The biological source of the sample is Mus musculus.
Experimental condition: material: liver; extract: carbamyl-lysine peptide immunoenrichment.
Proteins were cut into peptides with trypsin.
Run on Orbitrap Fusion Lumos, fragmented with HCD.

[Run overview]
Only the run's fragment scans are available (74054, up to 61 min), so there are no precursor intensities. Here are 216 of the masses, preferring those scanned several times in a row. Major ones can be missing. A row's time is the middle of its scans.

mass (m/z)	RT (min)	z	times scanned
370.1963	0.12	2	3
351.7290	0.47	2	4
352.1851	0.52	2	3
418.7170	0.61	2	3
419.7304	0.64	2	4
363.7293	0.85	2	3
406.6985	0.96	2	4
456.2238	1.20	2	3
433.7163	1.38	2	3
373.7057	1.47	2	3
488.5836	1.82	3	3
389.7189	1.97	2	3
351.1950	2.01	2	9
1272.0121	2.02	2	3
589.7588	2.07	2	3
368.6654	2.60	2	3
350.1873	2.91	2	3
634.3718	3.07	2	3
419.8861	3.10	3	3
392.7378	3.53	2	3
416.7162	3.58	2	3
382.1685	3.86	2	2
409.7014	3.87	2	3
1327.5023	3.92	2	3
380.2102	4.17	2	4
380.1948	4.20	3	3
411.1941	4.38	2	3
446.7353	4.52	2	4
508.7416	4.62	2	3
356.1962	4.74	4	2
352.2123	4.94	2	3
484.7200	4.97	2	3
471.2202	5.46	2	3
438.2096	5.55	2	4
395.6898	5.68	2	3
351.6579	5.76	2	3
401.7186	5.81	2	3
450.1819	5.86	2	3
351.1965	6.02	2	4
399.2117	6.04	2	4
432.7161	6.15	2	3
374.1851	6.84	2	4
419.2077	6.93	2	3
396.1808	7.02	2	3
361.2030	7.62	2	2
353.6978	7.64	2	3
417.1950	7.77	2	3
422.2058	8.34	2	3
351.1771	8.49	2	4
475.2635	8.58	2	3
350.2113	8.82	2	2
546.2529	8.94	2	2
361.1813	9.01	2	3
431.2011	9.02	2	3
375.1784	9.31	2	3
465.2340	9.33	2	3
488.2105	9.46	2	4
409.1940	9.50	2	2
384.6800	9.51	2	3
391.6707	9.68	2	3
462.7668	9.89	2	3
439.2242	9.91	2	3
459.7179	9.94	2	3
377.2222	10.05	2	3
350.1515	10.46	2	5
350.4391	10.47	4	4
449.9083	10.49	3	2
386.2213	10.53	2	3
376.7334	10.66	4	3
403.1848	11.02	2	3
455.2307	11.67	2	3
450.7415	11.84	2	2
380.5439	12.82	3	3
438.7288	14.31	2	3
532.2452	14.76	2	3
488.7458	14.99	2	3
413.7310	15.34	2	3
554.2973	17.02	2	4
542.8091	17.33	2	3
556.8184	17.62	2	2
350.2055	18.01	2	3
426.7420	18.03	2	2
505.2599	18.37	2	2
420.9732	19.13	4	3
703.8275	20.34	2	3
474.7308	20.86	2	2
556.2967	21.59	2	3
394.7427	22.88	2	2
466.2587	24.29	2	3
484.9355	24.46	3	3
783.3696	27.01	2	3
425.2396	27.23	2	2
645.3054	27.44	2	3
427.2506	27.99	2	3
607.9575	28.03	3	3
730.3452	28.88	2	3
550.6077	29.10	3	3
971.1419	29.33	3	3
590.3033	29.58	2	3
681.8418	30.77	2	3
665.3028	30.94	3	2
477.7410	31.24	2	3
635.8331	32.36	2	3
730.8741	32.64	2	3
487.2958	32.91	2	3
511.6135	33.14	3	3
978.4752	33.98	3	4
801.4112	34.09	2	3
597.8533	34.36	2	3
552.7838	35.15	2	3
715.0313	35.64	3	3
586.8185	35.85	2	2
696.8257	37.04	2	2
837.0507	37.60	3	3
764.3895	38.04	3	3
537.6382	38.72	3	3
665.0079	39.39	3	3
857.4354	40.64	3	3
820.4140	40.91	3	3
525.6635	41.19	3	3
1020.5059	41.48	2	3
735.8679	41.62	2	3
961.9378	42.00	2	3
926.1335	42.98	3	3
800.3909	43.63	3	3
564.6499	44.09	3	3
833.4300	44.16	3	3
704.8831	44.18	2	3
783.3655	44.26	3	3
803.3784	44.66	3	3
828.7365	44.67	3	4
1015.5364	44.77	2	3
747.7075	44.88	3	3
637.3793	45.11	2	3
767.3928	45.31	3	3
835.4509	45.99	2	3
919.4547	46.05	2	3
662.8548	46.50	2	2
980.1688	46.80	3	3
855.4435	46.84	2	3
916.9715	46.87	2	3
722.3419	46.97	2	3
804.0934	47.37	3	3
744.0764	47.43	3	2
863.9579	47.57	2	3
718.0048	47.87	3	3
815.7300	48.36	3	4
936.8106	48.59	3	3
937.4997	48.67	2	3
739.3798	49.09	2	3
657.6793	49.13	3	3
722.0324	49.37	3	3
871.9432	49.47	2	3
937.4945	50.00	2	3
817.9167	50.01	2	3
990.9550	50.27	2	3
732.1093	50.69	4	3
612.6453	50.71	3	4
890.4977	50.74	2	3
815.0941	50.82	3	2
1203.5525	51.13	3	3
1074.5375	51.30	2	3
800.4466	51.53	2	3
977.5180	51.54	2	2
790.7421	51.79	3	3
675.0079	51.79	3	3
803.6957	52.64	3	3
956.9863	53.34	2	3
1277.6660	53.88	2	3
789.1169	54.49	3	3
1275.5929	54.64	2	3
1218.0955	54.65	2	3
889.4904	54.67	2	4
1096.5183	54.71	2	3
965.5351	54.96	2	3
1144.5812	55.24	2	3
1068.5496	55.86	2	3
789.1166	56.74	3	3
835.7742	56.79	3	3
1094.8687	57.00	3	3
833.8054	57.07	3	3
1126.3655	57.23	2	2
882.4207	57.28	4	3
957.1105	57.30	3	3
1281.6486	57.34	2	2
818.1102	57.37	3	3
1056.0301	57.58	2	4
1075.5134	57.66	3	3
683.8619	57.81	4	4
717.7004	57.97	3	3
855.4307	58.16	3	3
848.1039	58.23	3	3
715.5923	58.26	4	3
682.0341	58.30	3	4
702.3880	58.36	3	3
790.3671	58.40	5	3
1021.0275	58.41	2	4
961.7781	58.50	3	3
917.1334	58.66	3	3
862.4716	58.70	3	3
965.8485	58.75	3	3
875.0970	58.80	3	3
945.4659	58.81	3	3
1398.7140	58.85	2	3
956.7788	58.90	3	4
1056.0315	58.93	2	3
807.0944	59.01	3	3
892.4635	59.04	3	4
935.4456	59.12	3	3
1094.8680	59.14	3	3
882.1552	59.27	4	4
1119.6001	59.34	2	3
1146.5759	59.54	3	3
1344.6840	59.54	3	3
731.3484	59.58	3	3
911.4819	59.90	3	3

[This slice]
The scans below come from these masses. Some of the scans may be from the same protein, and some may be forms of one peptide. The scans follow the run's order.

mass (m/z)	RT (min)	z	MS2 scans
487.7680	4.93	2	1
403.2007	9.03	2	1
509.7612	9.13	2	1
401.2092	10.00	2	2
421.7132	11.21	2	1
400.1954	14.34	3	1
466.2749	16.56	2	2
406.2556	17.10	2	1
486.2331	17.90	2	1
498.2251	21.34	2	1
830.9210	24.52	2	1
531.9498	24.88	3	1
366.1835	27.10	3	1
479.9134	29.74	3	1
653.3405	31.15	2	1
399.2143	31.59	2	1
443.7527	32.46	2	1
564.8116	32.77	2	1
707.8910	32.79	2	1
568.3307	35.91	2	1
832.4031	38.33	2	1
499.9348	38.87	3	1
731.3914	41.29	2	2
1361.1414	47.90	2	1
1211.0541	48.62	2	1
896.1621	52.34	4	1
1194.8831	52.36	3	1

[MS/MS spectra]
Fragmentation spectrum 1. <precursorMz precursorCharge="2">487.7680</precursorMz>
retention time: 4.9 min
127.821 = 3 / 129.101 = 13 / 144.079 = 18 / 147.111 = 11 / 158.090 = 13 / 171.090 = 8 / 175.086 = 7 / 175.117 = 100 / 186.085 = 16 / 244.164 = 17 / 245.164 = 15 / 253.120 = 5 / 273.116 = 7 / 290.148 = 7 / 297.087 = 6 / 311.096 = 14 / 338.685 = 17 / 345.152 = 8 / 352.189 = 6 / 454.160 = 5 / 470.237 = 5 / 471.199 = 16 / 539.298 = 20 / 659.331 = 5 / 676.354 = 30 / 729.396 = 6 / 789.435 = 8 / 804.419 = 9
Candidate: NAIHNHIR, 95%
Peak identities: 158.09 a2 | 175.12 y1 | 186.09 b2 | 338.69 y5^2 | 539.30 y4 | 659.33 y5-17 | 676.35 y5 | 789.44 y6

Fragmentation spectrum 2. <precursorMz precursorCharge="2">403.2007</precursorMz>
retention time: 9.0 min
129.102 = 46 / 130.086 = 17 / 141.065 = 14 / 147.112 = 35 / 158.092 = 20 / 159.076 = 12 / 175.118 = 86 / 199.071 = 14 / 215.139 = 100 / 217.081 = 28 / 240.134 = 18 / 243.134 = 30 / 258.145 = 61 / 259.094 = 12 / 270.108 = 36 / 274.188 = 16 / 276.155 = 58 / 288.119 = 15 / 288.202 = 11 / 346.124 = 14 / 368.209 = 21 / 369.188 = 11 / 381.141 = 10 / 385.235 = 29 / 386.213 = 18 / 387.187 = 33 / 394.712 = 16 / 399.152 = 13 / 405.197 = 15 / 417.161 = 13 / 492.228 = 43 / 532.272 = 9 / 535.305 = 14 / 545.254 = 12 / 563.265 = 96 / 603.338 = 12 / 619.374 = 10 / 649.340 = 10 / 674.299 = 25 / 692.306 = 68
Candidate: LEASEEK, 99%
Peak identities: 129.10 y1-18 | 130.09 y1-17 | 141.07 internal-AS-18 | 147.11 y1 | 159.08 internal-AS | 199.07 internal-SE-18 | 215.14 a2 | 217.08 internal-SE | 243.13 b2 | 258.15 y2-18 | 259.09 internal-EE | 270.11 internal-EAS-18 | 276.16 y2 | 288.12 internal-EAS | 346.12 internal-SEE | 387.19 y3-18 | 405.20 y3 | 417.16 internal-EASE | 492.23 y4 | 545.25 y5-18 | 563.27 y5 | 674.30 y6-18 | 692.31 y6

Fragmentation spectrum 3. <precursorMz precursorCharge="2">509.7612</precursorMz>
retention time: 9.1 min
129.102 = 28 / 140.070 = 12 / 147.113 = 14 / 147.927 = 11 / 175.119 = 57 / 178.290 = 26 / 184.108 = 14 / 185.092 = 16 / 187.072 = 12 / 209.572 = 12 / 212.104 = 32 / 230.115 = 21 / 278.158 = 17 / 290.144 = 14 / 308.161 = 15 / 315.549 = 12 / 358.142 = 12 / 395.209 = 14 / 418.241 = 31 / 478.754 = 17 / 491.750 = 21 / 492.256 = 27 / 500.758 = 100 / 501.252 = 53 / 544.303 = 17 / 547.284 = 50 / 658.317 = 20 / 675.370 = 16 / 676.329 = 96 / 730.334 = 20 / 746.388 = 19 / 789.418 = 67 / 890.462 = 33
Candidate: QTIEEKDR, 99%
Peak identities: 175.12 y1 | 212.10 b2-18 | 230.12 b2 | 290.14 y2 | 395.21 y6^2 | 418.24 y3 | 500.76 precursor-18^2 | 501.25 precursor-17^2 | 547.28 y4 | 658.32 y5-18 | 676.33 y5 | 789.42 y6 | 890.46 y7

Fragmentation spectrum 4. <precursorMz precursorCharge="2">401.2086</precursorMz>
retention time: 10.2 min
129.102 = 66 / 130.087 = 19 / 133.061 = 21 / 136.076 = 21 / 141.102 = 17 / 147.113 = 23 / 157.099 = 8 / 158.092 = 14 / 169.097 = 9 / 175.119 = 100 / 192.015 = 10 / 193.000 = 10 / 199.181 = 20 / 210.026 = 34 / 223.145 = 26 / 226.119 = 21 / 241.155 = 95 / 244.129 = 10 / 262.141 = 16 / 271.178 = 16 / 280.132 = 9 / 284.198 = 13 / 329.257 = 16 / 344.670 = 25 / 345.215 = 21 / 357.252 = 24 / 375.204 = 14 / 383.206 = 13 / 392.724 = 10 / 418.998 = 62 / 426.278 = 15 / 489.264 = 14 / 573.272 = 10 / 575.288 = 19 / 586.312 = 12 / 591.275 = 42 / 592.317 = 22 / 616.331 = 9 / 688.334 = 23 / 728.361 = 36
Candidate: IPSENNK, 75%
Peak identities: 129.10 y1-18 | 130.09 y1-17 | 147.11 y1 | 244.13 y2-17 | 344.67 y6^2 | 375.20 y3 | 573.27 y5-18 | 591.28 y5 | 688.33 y6

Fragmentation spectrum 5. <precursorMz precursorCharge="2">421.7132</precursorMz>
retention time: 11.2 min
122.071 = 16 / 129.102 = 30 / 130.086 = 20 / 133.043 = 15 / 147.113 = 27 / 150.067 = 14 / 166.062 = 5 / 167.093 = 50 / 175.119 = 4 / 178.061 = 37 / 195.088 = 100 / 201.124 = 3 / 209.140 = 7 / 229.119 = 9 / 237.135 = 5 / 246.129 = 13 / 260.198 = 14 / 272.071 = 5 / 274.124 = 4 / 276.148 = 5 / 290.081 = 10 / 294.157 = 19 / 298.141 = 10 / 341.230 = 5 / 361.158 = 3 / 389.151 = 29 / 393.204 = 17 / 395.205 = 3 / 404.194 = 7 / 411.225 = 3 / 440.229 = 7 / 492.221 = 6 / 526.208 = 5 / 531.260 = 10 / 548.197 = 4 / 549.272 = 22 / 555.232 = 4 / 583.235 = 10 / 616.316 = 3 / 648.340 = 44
Candidate: GHVEC(cam)LK, 98%
Peak identities: 129.10 y1-18 | 130.09 y1-17 | 133.04 C(cam) immonium | 147.11 y1 | 167.09 a2 | 195.09 b2 | 201.12 internal-VE-28 | 209.14 internal-HV-28 | 229.12 internal-VE | 237.14 internal-HV | 246.13 internal-C(cam)L-28 | 260.20 y2 | 272.07 internal-EC(cam)-18 | 274.12 internal-C(cam)L | 276.15 b3-18 | 290.08 internal-EC(cam) | 294.16 b3 | 389.15 internal-VEC(cam) | 393.20 y6^2 | 526.21 internal-HVEC(cam) | 531.26 y4-18 | 549.27 y4 | 583.24 b5 | 648.34 y5

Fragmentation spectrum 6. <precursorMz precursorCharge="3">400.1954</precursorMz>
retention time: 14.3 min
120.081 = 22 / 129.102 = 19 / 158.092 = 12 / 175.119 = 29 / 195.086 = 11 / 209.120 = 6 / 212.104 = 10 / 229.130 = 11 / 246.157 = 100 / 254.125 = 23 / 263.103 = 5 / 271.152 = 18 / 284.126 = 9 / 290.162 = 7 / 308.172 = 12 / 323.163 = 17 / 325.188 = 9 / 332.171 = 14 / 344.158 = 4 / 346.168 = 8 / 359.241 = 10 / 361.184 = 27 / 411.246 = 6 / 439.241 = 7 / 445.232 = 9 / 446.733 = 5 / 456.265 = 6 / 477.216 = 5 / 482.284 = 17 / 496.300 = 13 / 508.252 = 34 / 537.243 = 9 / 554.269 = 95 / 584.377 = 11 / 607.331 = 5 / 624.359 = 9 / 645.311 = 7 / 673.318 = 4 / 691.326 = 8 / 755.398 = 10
Candidate: NRPADHFDAR, 99%
Peak identities: 120.08 F immonium | 158.09 y1-17 | 175.12 y1 | 229.13 y2-17 | 246.16 y2 | 254.13 b2-17 | 263.10 internal-FD | 271.15 b2 | 284.13 internal-PAD | 323.16 y5^2 | 344.16 y3-17 | 346.17 b6^2 | 361.18 y3 | 411.25 a4 | 439.24 b4 | 477.22 b8^2 | 508.25 y4 | 537.24 b5-17 | 554.27 b5 | 645.31 y5 | 673.32 b6-18 | 691.33 b6

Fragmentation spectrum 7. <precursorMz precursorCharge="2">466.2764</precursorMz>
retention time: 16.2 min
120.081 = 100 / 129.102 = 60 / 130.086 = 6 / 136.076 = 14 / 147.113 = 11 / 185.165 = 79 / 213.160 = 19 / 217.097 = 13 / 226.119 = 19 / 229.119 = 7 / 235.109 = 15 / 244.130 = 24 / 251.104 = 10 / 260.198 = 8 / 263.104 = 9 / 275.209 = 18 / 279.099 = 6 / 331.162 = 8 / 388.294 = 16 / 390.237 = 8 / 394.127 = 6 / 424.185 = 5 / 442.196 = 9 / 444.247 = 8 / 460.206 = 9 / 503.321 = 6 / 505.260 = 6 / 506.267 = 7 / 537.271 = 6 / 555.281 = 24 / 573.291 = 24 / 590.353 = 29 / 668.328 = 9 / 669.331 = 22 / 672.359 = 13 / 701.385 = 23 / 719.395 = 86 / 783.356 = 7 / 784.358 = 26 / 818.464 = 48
Candidate: IVESDKLK, 99%
Peak identities: 129.10 y1-18 | 130.09 y1-17 | 147.11 y1 | 185.17 a2 | 213.16 b2 | 229.12 internal-VE | 244.13 internal-DK | 260.20 y2 | 331.16 internal-SDK | 388.29 y3 | 444.25 internal-SDKL | 460.21 internal-ESDK | 503.32 y4 | 590.35 y5 | 672.36 b6 | 701.39 y6-18 | 719.40 y6 | 818.46 y7

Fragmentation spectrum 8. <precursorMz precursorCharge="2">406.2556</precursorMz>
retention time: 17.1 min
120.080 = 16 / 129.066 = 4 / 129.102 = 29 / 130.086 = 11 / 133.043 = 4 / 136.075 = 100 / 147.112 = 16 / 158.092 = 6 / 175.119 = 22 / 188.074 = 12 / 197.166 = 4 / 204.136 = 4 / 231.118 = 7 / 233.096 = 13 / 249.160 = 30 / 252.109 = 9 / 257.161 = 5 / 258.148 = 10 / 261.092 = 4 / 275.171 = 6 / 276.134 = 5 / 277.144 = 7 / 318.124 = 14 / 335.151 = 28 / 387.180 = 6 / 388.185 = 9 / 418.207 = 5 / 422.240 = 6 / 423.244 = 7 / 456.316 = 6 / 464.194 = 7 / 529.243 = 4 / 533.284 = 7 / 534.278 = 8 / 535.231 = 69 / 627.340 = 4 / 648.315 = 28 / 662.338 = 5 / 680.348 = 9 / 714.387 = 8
Candidate: unassigned

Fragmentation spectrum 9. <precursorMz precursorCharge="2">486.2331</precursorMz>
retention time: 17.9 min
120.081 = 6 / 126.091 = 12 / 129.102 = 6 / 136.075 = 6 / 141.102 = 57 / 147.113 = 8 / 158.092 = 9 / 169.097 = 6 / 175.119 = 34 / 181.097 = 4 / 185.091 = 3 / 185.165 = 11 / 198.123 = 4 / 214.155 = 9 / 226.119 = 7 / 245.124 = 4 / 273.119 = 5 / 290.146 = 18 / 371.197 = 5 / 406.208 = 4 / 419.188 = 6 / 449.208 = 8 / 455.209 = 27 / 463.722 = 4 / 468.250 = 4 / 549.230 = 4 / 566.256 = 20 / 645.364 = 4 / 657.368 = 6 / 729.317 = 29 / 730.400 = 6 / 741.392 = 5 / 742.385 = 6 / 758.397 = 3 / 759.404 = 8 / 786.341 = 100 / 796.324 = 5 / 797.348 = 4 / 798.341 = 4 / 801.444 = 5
Candidate: K(cam)GYFEDR, 50%; (cam)-KGYFEDR, 40%
The fragments leave the site open.
Peak identities for the first candidate: 120.08 F immonium | 136.08 Y immonium | 158.09 y1-17 | 175.12 y1 | 226.12 b2-17 | 273.12 y2-17 | 290.15 y2 | 406.21 b3 | 419.19 y3 | 549.23 y4-17 | 566.26 y4 | 729.32 y5 | 786.34 y6 | 797.35 b6

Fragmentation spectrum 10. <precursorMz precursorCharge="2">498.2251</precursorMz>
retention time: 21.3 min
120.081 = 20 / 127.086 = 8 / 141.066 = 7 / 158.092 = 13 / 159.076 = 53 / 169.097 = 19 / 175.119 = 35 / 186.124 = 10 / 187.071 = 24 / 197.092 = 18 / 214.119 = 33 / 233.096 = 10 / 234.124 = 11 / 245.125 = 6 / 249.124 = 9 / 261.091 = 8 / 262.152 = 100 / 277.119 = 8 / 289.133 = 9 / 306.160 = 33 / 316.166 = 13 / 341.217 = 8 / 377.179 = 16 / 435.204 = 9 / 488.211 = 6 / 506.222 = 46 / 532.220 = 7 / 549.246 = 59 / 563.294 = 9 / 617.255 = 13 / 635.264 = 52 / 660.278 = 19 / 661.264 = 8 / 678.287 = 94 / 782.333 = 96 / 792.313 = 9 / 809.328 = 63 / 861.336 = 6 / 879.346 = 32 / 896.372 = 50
Candidate: VNFEEDSR, 99%
Peak identities: 120.08 F immonium | 158.09 y1-17 | 175.12 y1 | 186.12 a2 | 197.09 b2-17 | 214.12 b2 | 245.13 y2-17 | 249.12 internal-FE-28 | 262.15 y2 | 277.12 internal-FE | 377.18 y3 | 488.21 y4-18 | 506.22 y4 | 617.26 y5-18 | 635.26 y5 | 782.33 y6 | 879.35 y7-17 | 896.37 y7
Further peaks fit a co-eluting peptide: DAMENEMR (2+), giving 187.07 b2 | 306.16 y2 | 435.20 y3 | 549.25 y4 | 678.29 y5 | 809.33 y6

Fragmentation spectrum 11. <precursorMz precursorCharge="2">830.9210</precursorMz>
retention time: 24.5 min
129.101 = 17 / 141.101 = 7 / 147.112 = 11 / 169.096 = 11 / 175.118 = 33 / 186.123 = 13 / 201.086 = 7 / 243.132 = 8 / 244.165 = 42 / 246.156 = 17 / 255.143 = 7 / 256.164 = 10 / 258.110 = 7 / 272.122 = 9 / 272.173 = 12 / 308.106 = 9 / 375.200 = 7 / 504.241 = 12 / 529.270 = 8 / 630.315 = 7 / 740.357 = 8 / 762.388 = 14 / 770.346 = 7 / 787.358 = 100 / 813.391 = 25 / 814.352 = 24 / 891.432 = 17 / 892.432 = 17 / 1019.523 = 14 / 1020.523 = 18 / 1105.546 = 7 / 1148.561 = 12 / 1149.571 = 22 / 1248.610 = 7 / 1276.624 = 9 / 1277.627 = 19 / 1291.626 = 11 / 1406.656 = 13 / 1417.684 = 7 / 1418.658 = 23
Candidate: AALEQEKESQQLMR, 99%
Peak identities: 175.12 y1 | 256.16 b3 | 762.39 y6 | 891.43 y7 | 892.43 y7+i | 1019.52 y8 | 1148.56 y9 | 1276.62 y10

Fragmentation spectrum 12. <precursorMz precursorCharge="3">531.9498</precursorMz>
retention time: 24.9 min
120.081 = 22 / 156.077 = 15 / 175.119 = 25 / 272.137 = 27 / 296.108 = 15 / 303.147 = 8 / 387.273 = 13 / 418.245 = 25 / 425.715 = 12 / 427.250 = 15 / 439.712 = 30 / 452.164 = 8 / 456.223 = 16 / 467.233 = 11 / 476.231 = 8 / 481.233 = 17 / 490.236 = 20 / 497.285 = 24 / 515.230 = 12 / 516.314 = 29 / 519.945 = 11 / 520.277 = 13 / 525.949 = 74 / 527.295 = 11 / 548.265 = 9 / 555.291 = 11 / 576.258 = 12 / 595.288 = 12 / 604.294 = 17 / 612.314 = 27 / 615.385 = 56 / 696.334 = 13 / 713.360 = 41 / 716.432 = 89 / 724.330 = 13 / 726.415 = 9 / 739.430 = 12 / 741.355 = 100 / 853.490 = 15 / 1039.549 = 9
Candidate: RDPSVGEHTVEVLR, 99%
Peak identities: 175.12 y1 | 272.14 b2 | 387.27 y3 | 418.25 y7-18^2 | 427.25 y7^2 | 439.71 b8^2 | 456.22 b4 | 481.23 b9-18^2 | 490.24 b9^2 | 516.31 y4 | 520.28 y9^2 | 525.95 precursor-18^3 | 527.30 a5 | 555.29 b5 | 595.29 b6-17 | 604.29 b11^2 | 612.31 b6 | 615.39 y5 | 713.36 a7 | 716.43 y6 | 724.33 b7-17 | 741.36 b7 | 853.49 y7 | 1039.55 y9

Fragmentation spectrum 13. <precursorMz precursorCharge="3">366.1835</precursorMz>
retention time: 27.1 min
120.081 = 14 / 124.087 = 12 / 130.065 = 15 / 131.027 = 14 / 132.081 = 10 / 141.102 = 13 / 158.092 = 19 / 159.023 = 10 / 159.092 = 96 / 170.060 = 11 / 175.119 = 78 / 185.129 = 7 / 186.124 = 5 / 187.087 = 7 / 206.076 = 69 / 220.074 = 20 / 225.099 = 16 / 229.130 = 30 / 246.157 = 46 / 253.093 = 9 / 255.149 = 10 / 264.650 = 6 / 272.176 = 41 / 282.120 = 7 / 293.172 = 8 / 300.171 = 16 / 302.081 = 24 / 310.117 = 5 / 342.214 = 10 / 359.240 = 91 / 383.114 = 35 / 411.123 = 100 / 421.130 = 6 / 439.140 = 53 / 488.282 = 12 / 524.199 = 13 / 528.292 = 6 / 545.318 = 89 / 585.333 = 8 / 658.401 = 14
Candidate: M(ox)GD(-h2o)HLWIAR, 85%
Peak identities: 158.09 y1-17 | 159.09 W immonium | 175.12 y1 | 185.13 internal-IA | 220.07 b4^2 | 229.13 y2-17 | 246.16 y2 | 264.65 y4-17^2 | 272.18 internal-LW-28 | 300.17 internal-LW | 302.08 b3 | 342.21 y3-17 | 359.24 y3 | 421.13 b4-18 | 439.14 b4 | 528.29 y4-17 | 545.32 y4 | 658.40 y5

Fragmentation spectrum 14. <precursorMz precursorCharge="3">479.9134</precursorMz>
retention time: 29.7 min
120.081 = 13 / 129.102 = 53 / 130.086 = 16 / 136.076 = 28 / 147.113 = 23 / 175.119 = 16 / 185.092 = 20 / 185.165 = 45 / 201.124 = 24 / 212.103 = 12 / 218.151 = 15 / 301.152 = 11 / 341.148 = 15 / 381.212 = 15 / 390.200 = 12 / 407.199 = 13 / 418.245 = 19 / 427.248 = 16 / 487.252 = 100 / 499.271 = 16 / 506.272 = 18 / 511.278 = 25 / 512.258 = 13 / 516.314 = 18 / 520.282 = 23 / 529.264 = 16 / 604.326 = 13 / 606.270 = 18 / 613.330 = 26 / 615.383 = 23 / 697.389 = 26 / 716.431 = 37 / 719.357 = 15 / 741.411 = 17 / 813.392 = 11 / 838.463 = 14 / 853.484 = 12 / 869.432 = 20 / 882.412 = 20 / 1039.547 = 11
Relative to scan 12, this peptide measures about 156.11 Da lighter. The peaks in common include scan 12's y1, y4, y5, y6, y7, y7^2, y9 and y9^2.
Candidate: DPSVGEHTVEVLR, 90%
Peak identities: 175.12 y1 | 185.09 a2 | 418.25 y7-18^2 | 427.25 y7^2 | 511.28 y9-18^2 | 516.31 y4 | 520.28 y9^2 | 604.33 y11-18^2 | 613.33 y11^2 | 615.38 y5 | 716.43 y6 | 853.48 y7 | 1039.55 y9
Further peaks fit a co-eluting peptide: LVDIKGDPIPNEK (3+), giving 147.11 y1 | 390.20 y3 | 487.25 y4 | 697.39 y6 | 741.41 b7 | 838.46 b8 | 869.43 y8

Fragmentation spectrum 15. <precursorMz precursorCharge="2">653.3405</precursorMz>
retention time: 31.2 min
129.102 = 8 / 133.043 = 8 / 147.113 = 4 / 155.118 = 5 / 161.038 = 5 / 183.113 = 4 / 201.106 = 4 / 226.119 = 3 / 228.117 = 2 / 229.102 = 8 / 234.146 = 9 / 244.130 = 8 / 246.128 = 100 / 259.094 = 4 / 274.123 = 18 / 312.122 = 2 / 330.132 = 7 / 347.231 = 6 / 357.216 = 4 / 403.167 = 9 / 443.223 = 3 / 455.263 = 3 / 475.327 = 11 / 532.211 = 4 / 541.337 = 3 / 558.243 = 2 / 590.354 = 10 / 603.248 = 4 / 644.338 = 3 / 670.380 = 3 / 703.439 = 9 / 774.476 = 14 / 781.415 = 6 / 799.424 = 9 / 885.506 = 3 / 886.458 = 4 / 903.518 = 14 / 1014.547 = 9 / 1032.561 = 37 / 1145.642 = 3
Candidate: C(cam)IEEAIDKLSK, 99%
Peak identities: 129.10 y1-18 | 133.04 a1 | 147.11 y1 | 234.15 y2 | 244.13 internal-DK | 246.13 a2 | 259.09 internal-EE | 274.12 b2 | 312.12 internal-EEA-18 | 330.13 internal-EEA | 347.23 y3 | 357.22 internal-IDK | 403.17 b3 | 475.33 y4 | 532.21 b4 | 590.35 y5 | 603.25 b5 | 644.34 precursor-18^2 | 703.44 y6 | 774.48 y7 | 885.51 y8-18 | 903.52 y8 | 1014.55 y9-18 | 1032.56 y9 | 1145.64 y10

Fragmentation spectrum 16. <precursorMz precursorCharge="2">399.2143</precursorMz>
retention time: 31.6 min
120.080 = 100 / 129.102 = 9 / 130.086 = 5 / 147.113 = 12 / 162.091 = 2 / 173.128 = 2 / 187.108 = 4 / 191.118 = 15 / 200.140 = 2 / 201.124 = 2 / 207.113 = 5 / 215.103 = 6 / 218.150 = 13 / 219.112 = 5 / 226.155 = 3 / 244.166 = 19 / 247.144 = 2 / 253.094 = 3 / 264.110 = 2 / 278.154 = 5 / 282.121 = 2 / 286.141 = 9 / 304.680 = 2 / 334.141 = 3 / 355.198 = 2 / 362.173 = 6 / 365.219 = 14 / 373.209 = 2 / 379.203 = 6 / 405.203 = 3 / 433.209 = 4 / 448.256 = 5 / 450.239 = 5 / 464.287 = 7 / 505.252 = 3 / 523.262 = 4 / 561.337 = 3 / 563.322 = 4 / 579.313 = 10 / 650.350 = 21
Candidate: FADVFAK, 99%
Peak identities: 120.08 F immonium | 129.10 y1-18 | 130.09 y1-17 | 147.11 y1 | 187.11 internal-DV-28 | 191.12 a2 | 200.14 y2-18 | 201.12 y2-17 | 215.10 internal-DV | 218.15 y2 | 219.11 b2 | 247.14 internal-VF | 286.14 internal-ADV | 334.14 b3 | 362.17 internal-DVF | 365.22 y3 | 433.21 b4 | 464.29 y4 | 579.31 y5 | 650.35 y6

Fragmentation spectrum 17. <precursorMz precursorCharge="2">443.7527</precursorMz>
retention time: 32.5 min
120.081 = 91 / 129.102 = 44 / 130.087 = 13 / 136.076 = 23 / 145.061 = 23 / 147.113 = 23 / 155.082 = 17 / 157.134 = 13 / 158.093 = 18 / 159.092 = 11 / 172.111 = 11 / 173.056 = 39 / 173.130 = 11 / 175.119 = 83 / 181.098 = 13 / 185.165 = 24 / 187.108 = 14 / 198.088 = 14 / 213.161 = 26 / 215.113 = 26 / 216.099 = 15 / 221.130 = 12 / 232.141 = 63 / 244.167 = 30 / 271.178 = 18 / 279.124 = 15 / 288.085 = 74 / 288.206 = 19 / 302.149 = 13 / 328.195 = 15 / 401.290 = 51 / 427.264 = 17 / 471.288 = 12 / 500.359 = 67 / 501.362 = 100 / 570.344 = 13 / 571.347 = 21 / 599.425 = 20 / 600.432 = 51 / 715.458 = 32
Candidate: DGDVVILR, 99%
Peak identities: 145.06 a2 | 158.09 y1-17 | 173.06 b2 | 175.12 y1 | 271.18 y2-17 | 288.09 b3 | 288.21 y2 | 401.29 y3 | 500.36 y4 | 599.43 y5

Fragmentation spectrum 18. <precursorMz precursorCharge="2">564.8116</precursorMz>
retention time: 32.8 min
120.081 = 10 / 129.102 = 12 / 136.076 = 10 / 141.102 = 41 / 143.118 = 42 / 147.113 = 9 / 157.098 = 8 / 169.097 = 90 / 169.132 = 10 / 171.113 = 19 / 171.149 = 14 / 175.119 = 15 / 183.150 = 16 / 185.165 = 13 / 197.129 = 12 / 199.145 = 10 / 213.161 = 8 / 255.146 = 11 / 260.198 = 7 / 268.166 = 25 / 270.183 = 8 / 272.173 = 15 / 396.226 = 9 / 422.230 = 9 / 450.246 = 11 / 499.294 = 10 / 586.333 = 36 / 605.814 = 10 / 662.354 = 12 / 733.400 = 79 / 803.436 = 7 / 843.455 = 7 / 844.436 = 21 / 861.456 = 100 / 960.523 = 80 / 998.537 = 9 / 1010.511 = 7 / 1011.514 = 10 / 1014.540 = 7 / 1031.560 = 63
Candidate: PAVQFSNLPR, 99%
Peak identities: 120.08 F immonium | 141.10 a2 | 143.12 internal-AV-28 | 169.10 b2 | 171.11 internal-AV | 175.12 y1 | 255.15 y2-17 | 268.17 b3 | 272.17 y2 | 396.23 b4 | 422.23 y7-18^2 | 499.29 y4 | 586.33 y5 | 733.40 y6 | 843.46 y7-18 | 844.44 y7-17 | 861.46 y7 | 960.52 y8 | 1014.54 y9-17 | 1031.56 y9

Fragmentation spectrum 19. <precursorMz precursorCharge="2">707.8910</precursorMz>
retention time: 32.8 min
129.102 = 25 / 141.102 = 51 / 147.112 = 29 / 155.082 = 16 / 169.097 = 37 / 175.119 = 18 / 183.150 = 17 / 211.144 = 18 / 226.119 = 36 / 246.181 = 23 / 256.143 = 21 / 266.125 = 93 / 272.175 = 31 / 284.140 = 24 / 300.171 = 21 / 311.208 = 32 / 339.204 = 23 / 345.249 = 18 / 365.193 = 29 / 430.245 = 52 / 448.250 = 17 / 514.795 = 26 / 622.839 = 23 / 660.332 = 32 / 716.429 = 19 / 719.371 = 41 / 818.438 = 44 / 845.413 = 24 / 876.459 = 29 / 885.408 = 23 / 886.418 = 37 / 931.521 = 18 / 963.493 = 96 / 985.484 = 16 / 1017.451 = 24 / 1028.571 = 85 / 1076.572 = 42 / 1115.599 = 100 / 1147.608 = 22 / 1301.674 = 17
Candidate: IWSPLVTEEGKR, 98%
Peak identities: 175.12 y1 | 272.18 a2 | 300.17 b2 | 514.80 y9^2 | 719.37 y6 | 818.44 y7 | 931.52 y8 | 1028.57 y9 | 1115.60 y10 | 1301.67 y11

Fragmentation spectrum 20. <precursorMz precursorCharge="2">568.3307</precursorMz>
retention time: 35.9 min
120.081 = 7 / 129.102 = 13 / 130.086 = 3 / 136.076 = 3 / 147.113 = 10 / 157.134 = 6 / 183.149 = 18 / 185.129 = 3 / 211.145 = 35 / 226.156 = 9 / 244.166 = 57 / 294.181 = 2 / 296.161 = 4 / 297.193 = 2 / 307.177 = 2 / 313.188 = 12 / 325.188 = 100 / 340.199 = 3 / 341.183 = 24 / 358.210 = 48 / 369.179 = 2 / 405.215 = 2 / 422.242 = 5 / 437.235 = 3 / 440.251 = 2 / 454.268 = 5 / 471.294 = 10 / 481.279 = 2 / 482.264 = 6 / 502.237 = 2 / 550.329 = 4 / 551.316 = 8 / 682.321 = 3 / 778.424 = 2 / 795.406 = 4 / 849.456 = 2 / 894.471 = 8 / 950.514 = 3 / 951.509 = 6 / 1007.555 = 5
Candidate: KLVLC(cam)EVFK, 90%
Peak identities: 120.08 F immonium | 129.10 y1-18 | 130.09 y1-17 | 147.11 y1 | 294.18 y2 | 682.32 y5 | 795.41 y6 | 894.47 y7 | 1007.56 y8

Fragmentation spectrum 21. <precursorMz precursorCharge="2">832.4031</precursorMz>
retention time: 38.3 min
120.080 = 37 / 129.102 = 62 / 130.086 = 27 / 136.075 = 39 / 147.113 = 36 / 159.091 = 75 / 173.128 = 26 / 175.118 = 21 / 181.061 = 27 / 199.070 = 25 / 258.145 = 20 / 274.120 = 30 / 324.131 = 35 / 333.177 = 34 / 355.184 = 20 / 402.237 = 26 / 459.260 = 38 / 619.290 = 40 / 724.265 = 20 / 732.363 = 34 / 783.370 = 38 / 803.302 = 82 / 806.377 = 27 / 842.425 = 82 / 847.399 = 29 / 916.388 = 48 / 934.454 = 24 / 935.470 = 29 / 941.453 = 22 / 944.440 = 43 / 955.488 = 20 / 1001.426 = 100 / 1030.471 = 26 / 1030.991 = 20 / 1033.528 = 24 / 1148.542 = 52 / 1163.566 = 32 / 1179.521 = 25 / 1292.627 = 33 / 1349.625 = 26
Candidate: VSWEEVKNEMVGEK, 90%
Peak identities: 129.10 y1-18 | 130.09 y1-17 | 147.11 y1 | 159.09 W immonium | 258.15 y2-18 | 333.18 y3 | 806.38 y7 | 934.45 y8 | 1033.53 y9

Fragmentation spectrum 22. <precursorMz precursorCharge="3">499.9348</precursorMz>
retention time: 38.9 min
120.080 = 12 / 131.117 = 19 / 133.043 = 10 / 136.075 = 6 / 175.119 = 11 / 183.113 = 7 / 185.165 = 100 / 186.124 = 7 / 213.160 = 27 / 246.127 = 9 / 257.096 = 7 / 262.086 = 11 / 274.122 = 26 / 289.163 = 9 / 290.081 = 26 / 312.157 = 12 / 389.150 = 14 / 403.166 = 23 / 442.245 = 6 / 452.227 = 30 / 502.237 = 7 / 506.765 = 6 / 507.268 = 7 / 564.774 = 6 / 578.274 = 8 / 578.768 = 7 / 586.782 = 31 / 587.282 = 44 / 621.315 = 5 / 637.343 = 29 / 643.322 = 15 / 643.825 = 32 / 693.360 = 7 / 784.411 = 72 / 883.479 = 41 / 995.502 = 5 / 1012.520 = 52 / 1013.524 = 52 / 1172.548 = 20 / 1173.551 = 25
Candidate: LVLC(cam)EVFK(cam)YNR, 90%
Peak identities: 120.08 F immonium | 133.04 C(cam) immonium | 136.08 Y immonium | 175.12 y1 | 185.17 a2 | 213.16 b2 | 246.13 internal-LC(cam)-28 | 262.09 internal-C(cam)E-28 | 274.12 internal-LC(cam) | 289.16 y2 | 290.08 internal-C(cam)E | 389.15 internal-C(cam)EV | 403.17 internal-LC(cam)E | 442.25 y6^2 | 452.23 y3 | 502.24 internal-VLC(cam)E | 506.77 y7^2 | 507.27 y7^2+i | 578.27 y8-17^2 | 586.78 y8^2 | 587.28 y8^2+i | 637.34 y4 | 643.32 y9^2 | 784.41 y5 | 883.48 y6 | 995.50 y7-17 | 1012.52 y7 | 1013.52 y7+i | 1172.55 y8 | 1173.55 y8+i

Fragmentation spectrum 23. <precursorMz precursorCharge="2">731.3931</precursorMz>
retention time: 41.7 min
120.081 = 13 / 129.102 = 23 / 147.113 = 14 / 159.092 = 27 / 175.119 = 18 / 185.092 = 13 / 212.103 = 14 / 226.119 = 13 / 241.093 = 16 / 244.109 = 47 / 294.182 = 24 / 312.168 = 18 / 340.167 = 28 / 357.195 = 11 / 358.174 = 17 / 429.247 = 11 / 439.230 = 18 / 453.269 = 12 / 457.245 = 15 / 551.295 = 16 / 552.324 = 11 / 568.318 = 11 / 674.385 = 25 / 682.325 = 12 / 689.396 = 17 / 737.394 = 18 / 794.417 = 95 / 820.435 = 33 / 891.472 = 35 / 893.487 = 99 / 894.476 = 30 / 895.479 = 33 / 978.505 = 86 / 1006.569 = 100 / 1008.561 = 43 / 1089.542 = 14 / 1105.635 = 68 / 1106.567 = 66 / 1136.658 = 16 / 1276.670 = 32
Against scan 20, the neutral mass is about 326.12 Da heavier. Recurring here: scan 20's y1, y2, y5 and y7.
Candidate: DPNKLVLC(cam)EVFK, 90%
Peak identities: 120.08 F immonium | 129.10 y1-18 | 147.11 y1 | 185.09 a2 | 294.18 y2 | 439.23 y7-17^2 | 568.32 b5 | 682.33 y5 | 894.48 y7 | 895.48 y7+i
Further peaks fit a co-eluting peptide: GGGSVVIVGSVAGFTR (2+), giving 175.12 y1 | 358.17 b5 | 551.30 y5 | 737.39 y7 | 794.42 y8 | 893.49 y9 | 1006.57 y10 | 1105.64 y11

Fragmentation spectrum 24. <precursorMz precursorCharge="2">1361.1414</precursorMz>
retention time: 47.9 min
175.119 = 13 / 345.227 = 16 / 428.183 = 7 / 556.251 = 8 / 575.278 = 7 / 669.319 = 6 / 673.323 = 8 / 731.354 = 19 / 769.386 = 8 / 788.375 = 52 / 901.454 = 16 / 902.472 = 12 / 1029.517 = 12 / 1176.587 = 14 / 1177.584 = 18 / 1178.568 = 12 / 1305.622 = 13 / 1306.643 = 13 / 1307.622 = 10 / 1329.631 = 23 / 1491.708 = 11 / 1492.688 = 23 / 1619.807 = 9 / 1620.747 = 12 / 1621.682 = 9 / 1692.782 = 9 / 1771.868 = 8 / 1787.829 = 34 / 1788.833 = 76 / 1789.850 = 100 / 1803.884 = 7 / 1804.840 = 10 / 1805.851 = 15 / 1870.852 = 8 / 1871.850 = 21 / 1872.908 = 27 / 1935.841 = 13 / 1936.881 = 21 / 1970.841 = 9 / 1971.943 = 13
Candidate: ITGTNAEVM(ox)PAQ(deam)WEFQIGPC(cam)EGIR, 90%
Peak identities: 175.12 y1 | 345.23 y3 | 669.32 b7-18 | 731.35 y6 | 769.39 b8-17 | 788.38 y7 | 901.45 y8 | 1029.52 y9 | 1176.59 y10 | 1177.58 y10+i | 1305.62 y11 | 1491.71 y12 | 1620.75 y13 | 1692.78 b15 | 1788.83 y15 | 1789.85 y15+i

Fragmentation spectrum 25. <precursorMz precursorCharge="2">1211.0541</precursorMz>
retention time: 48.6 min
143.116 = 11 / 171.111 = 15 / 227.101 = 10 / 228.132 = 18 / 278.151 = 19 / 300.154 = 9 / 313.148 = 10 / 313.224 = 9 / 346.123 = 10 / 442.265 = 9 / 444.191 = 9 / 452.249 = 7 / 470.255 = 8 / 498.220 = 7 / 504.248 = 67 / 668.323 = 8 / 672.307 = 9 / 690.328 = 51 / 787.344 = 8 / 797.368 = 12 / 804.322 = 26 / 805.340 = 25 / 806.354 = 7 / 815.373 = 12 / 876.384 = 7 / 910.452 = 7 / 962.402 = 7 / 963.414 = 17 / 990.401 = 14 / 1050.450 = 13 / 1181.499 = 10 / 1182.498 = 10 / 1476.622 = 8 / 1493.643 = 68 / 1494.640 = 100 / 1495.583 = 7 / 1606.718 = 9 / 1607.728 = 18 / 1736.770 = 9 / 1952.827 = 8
Candidate: GLGLESEELPSQMSSADWPEMK, 99%
Peak identities: 143.12 a2 | 171.11 b2 | 227.10 internal-PE | 228.13 b3 | 278.15 y2 | 300.15 internal-GLE | 313.15 internal-PSQ | 346.12 internal-ESE | 442.27 a5 | 444.19 internal-PSQM | 452.25 b5-18 | 470.26 b5 | 504.25 y4 | 668.32 b7-18 | 672.31 y5-18 | 690.33 y5 | 787.34 y6-18 | 797.37 b8-18 | 805.34 y6 | 815.37 b8 | 876.38 y7 | 910.45 b9-18 | 963.41 y8 | 1050.45 y9 | 1181.50 y10 | 1182.50 y10+i | 1476.62 y13-17 | 1493.64 y13 | 1494.64 y13+i | 1606.72 y14

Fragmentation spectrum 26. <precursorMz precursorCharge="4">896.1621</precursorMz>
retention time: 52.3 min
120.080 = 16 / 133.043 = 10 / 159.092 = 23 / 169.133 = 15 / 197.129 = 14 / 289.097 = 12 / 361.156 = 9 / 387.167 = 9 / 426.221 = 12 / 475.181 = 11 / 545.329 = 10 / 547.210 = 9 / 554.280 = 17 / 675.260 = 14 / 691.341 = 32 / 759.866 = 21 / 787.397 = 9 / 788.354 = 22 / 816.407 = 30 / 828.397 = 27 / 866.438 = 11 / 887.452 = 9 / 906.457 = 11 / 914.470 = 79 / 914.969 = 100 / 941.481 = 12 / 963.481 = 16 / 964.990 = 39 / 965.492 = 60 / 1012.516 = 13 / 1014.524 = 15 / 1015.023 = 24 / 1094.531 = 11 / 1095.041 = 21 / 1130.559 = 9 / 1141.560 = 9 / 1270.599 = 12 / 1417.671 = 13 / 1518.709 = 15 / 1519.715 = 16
Candidate: AEWC(cam)QIFDGTDAC(cam)VTPVLTFEEALHHQHNR, 99%
Peak identities: 120.08 F immonium | 133.04 C(cam) immonium | 159.09 W immonium | 169.13 internal-PV-28 | 197.13 internal-PV | 289.10 internal-C(cam)Q | 361.16 internal-C(cam)VT | 387.17 b3 | 426.22 y3 | 554.28 y4 | 675.26 b5 | 691.34 y5 | 759.87 y12^2 | 816.41 y13^2 | 828.40 y6 | 914.47 y15^2 | 914.97 y15^2+i | 941.48 y7 | 964.99 y16^2 | 965.49 y16^2+i | 1012.52 y8 | 1014.52 y17^2 | 1015.02 y17^2+i | 1094.53 y18^2 | 1095.04 y18^2+i | 1141.56 y9 | 1270.60 y10 | 1417.67 y11 | 1518.71 y12 | 1519.72 y12+i

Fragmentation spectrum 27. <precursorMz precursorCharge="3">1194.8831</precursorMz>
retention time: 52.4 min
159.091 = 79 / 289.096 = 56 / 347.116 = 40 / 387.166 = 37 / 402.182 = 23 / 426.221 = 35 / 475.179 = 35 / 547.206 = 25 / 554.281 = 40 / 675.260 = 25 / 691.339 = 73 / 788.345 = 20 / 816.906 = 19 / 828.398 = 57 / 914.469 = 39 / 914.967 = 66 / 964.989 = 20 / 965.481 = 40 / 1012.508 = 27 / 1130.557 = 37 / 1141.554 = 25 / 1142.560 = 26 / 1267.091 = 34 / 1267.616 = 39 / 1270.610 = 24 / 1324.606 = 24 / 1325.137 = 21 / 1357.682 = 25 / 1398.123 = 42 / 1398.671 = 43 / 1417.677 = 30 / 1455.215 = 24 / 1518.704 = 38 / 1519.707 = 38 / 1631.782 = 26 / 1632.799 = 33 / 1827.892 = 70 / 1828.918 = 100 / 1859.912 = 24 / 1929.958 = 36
Candidate: AEWC(cam)QIFDGTDAC(cam)VTPVLTFEEALHHQHNR with an M+1 precursor, 80%; AEWC(cam)QIFDGTDAC(cam)VTPVLTFEEALHHQ(deam)HNR, 15%
The extra dalton could be deamidation or an isotope peak.
Peak identities for the first candidate: 159.09 W immonium | 289.10 internal-C(cam)Q | 347.12 internal-WC(cam) | 387.17 b3 | 402.18 internal-C(cam)QI | 426.22 y3 | 475.18 internal-WC(cam)Q | 547.21 b4 | 554.28 y4 | 675.26 b5 | 691.34 y5 | 788.35 b6 | 828.40 y6 | 914.47 y15^2 | 914.97 y15^2+i | 964.99 y16^2 | 1012.51 y8 | 1141.55 y9 | 1142.56 y9+i | 1270.61 y10 | 1417.68 y11 | 1518.70 y12 | 1519.71 y12+i | 1631.78 y13 | 1632.80 y13+i | 1827.89 y15

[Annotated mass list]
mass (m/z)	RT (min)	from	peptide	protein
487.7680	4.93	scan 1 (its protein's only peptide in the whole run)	NAIHNHIR	Htt (rests on one peptide)
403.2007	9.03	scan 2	LEASEEK	Hars1
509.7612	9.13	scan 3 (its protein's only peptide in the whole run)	QTIEEKDR	Trip11 (rests on one peptide)
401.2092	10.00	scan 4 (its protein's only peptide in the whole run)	IPSENNK (uncertain)	Vamp7, if the peptide is right (rests on one peptide)
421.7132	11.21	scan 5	GHVEC(cam)LK	Rai14
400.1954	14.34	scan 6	NRPADHFDAR	Adi1
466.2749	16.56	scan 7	IVESDKLK	Amacr
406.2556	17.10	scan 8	no label	-
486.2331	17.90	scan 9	K(cam)GYFEDR (site uncertain)	Glul
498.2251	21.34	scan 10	VNFEEDSR	Sec31a
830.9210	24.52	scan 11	AALEQEKESQQLMR	Eea1
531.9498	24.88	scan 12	RDPSVGEHTVEVLR	Amacr
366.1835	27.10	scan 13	M(ox)GD(-h2o)HLWIAR	Glul
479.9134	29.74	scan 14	DPSVGEHTVEVLR	Amacr
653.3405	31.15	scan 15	C(cam)IEEAIDKLSK	Glul
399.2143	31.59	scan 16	FADVFAK	Amacr
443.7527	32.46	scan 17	DGDVVILR	Ddi2
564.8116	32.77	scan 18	PAVQFSNLPR	Ddi2
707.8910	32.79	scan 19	IWSPLVTEEGKR	Pdlim1
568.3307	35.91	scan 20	KLVLC(cam)EVFK	Glul
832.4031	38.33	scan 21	VSWEEVKNEMVGEK	Hars1
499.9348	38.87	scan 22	LVLC(cam)EVFK(cam)YNR	Glul
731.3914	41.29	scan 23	DPNKLVLC(cam)EVFK	Glul
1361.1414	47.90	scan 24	ITGTNAEVM(ox)PAQ(deam)WEFQIGPC(cam)EGIR	Glul
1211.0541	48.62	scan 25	GLGLESEELPSQMSSADWPEMK	Amacr
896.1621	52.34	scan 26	AEWC(cam)QIFDGTDAC(cam)VTPVLTFEEALHHQHNR	Amacr
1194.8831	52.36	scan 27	AEWC(cam)QIFDGTDAC(cam)VTPVLTFEEALHHQHNR with an M+1 precursor (uncertain)	Amacr

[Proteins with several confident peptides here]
- Scans 2 and 21: 2 peptides of Histidine--tRNA ligase, cytoplasmic (Hars1, Q61035). These scans cover residues 244-257 and 397-403 of its 509 residues.
- Scans 7, 12, 14, 16, 25, 26 and 27: 6 peptides of Alpha-methylacyl-CoA racemase (Amacr, O09174). These scans cover residues 246-267, 270-276, 280-309, 341-354 and 371-378 of its 381 residues.
- Scans 9, 13, 15, 20, 22, 23 and 24: 7 peptides of Glutamine synthetase (Glul, P15105). These scans cover residues 92-106, 190-222, 269-279 and 334-340 of its 373 residues.
- Scans 17 and 18: 2 peptides of Protein DDI1 homolog 2 (Ddi2, A2ADY9). These scans cover residues 68-75 and 84-93 of its 399 residues.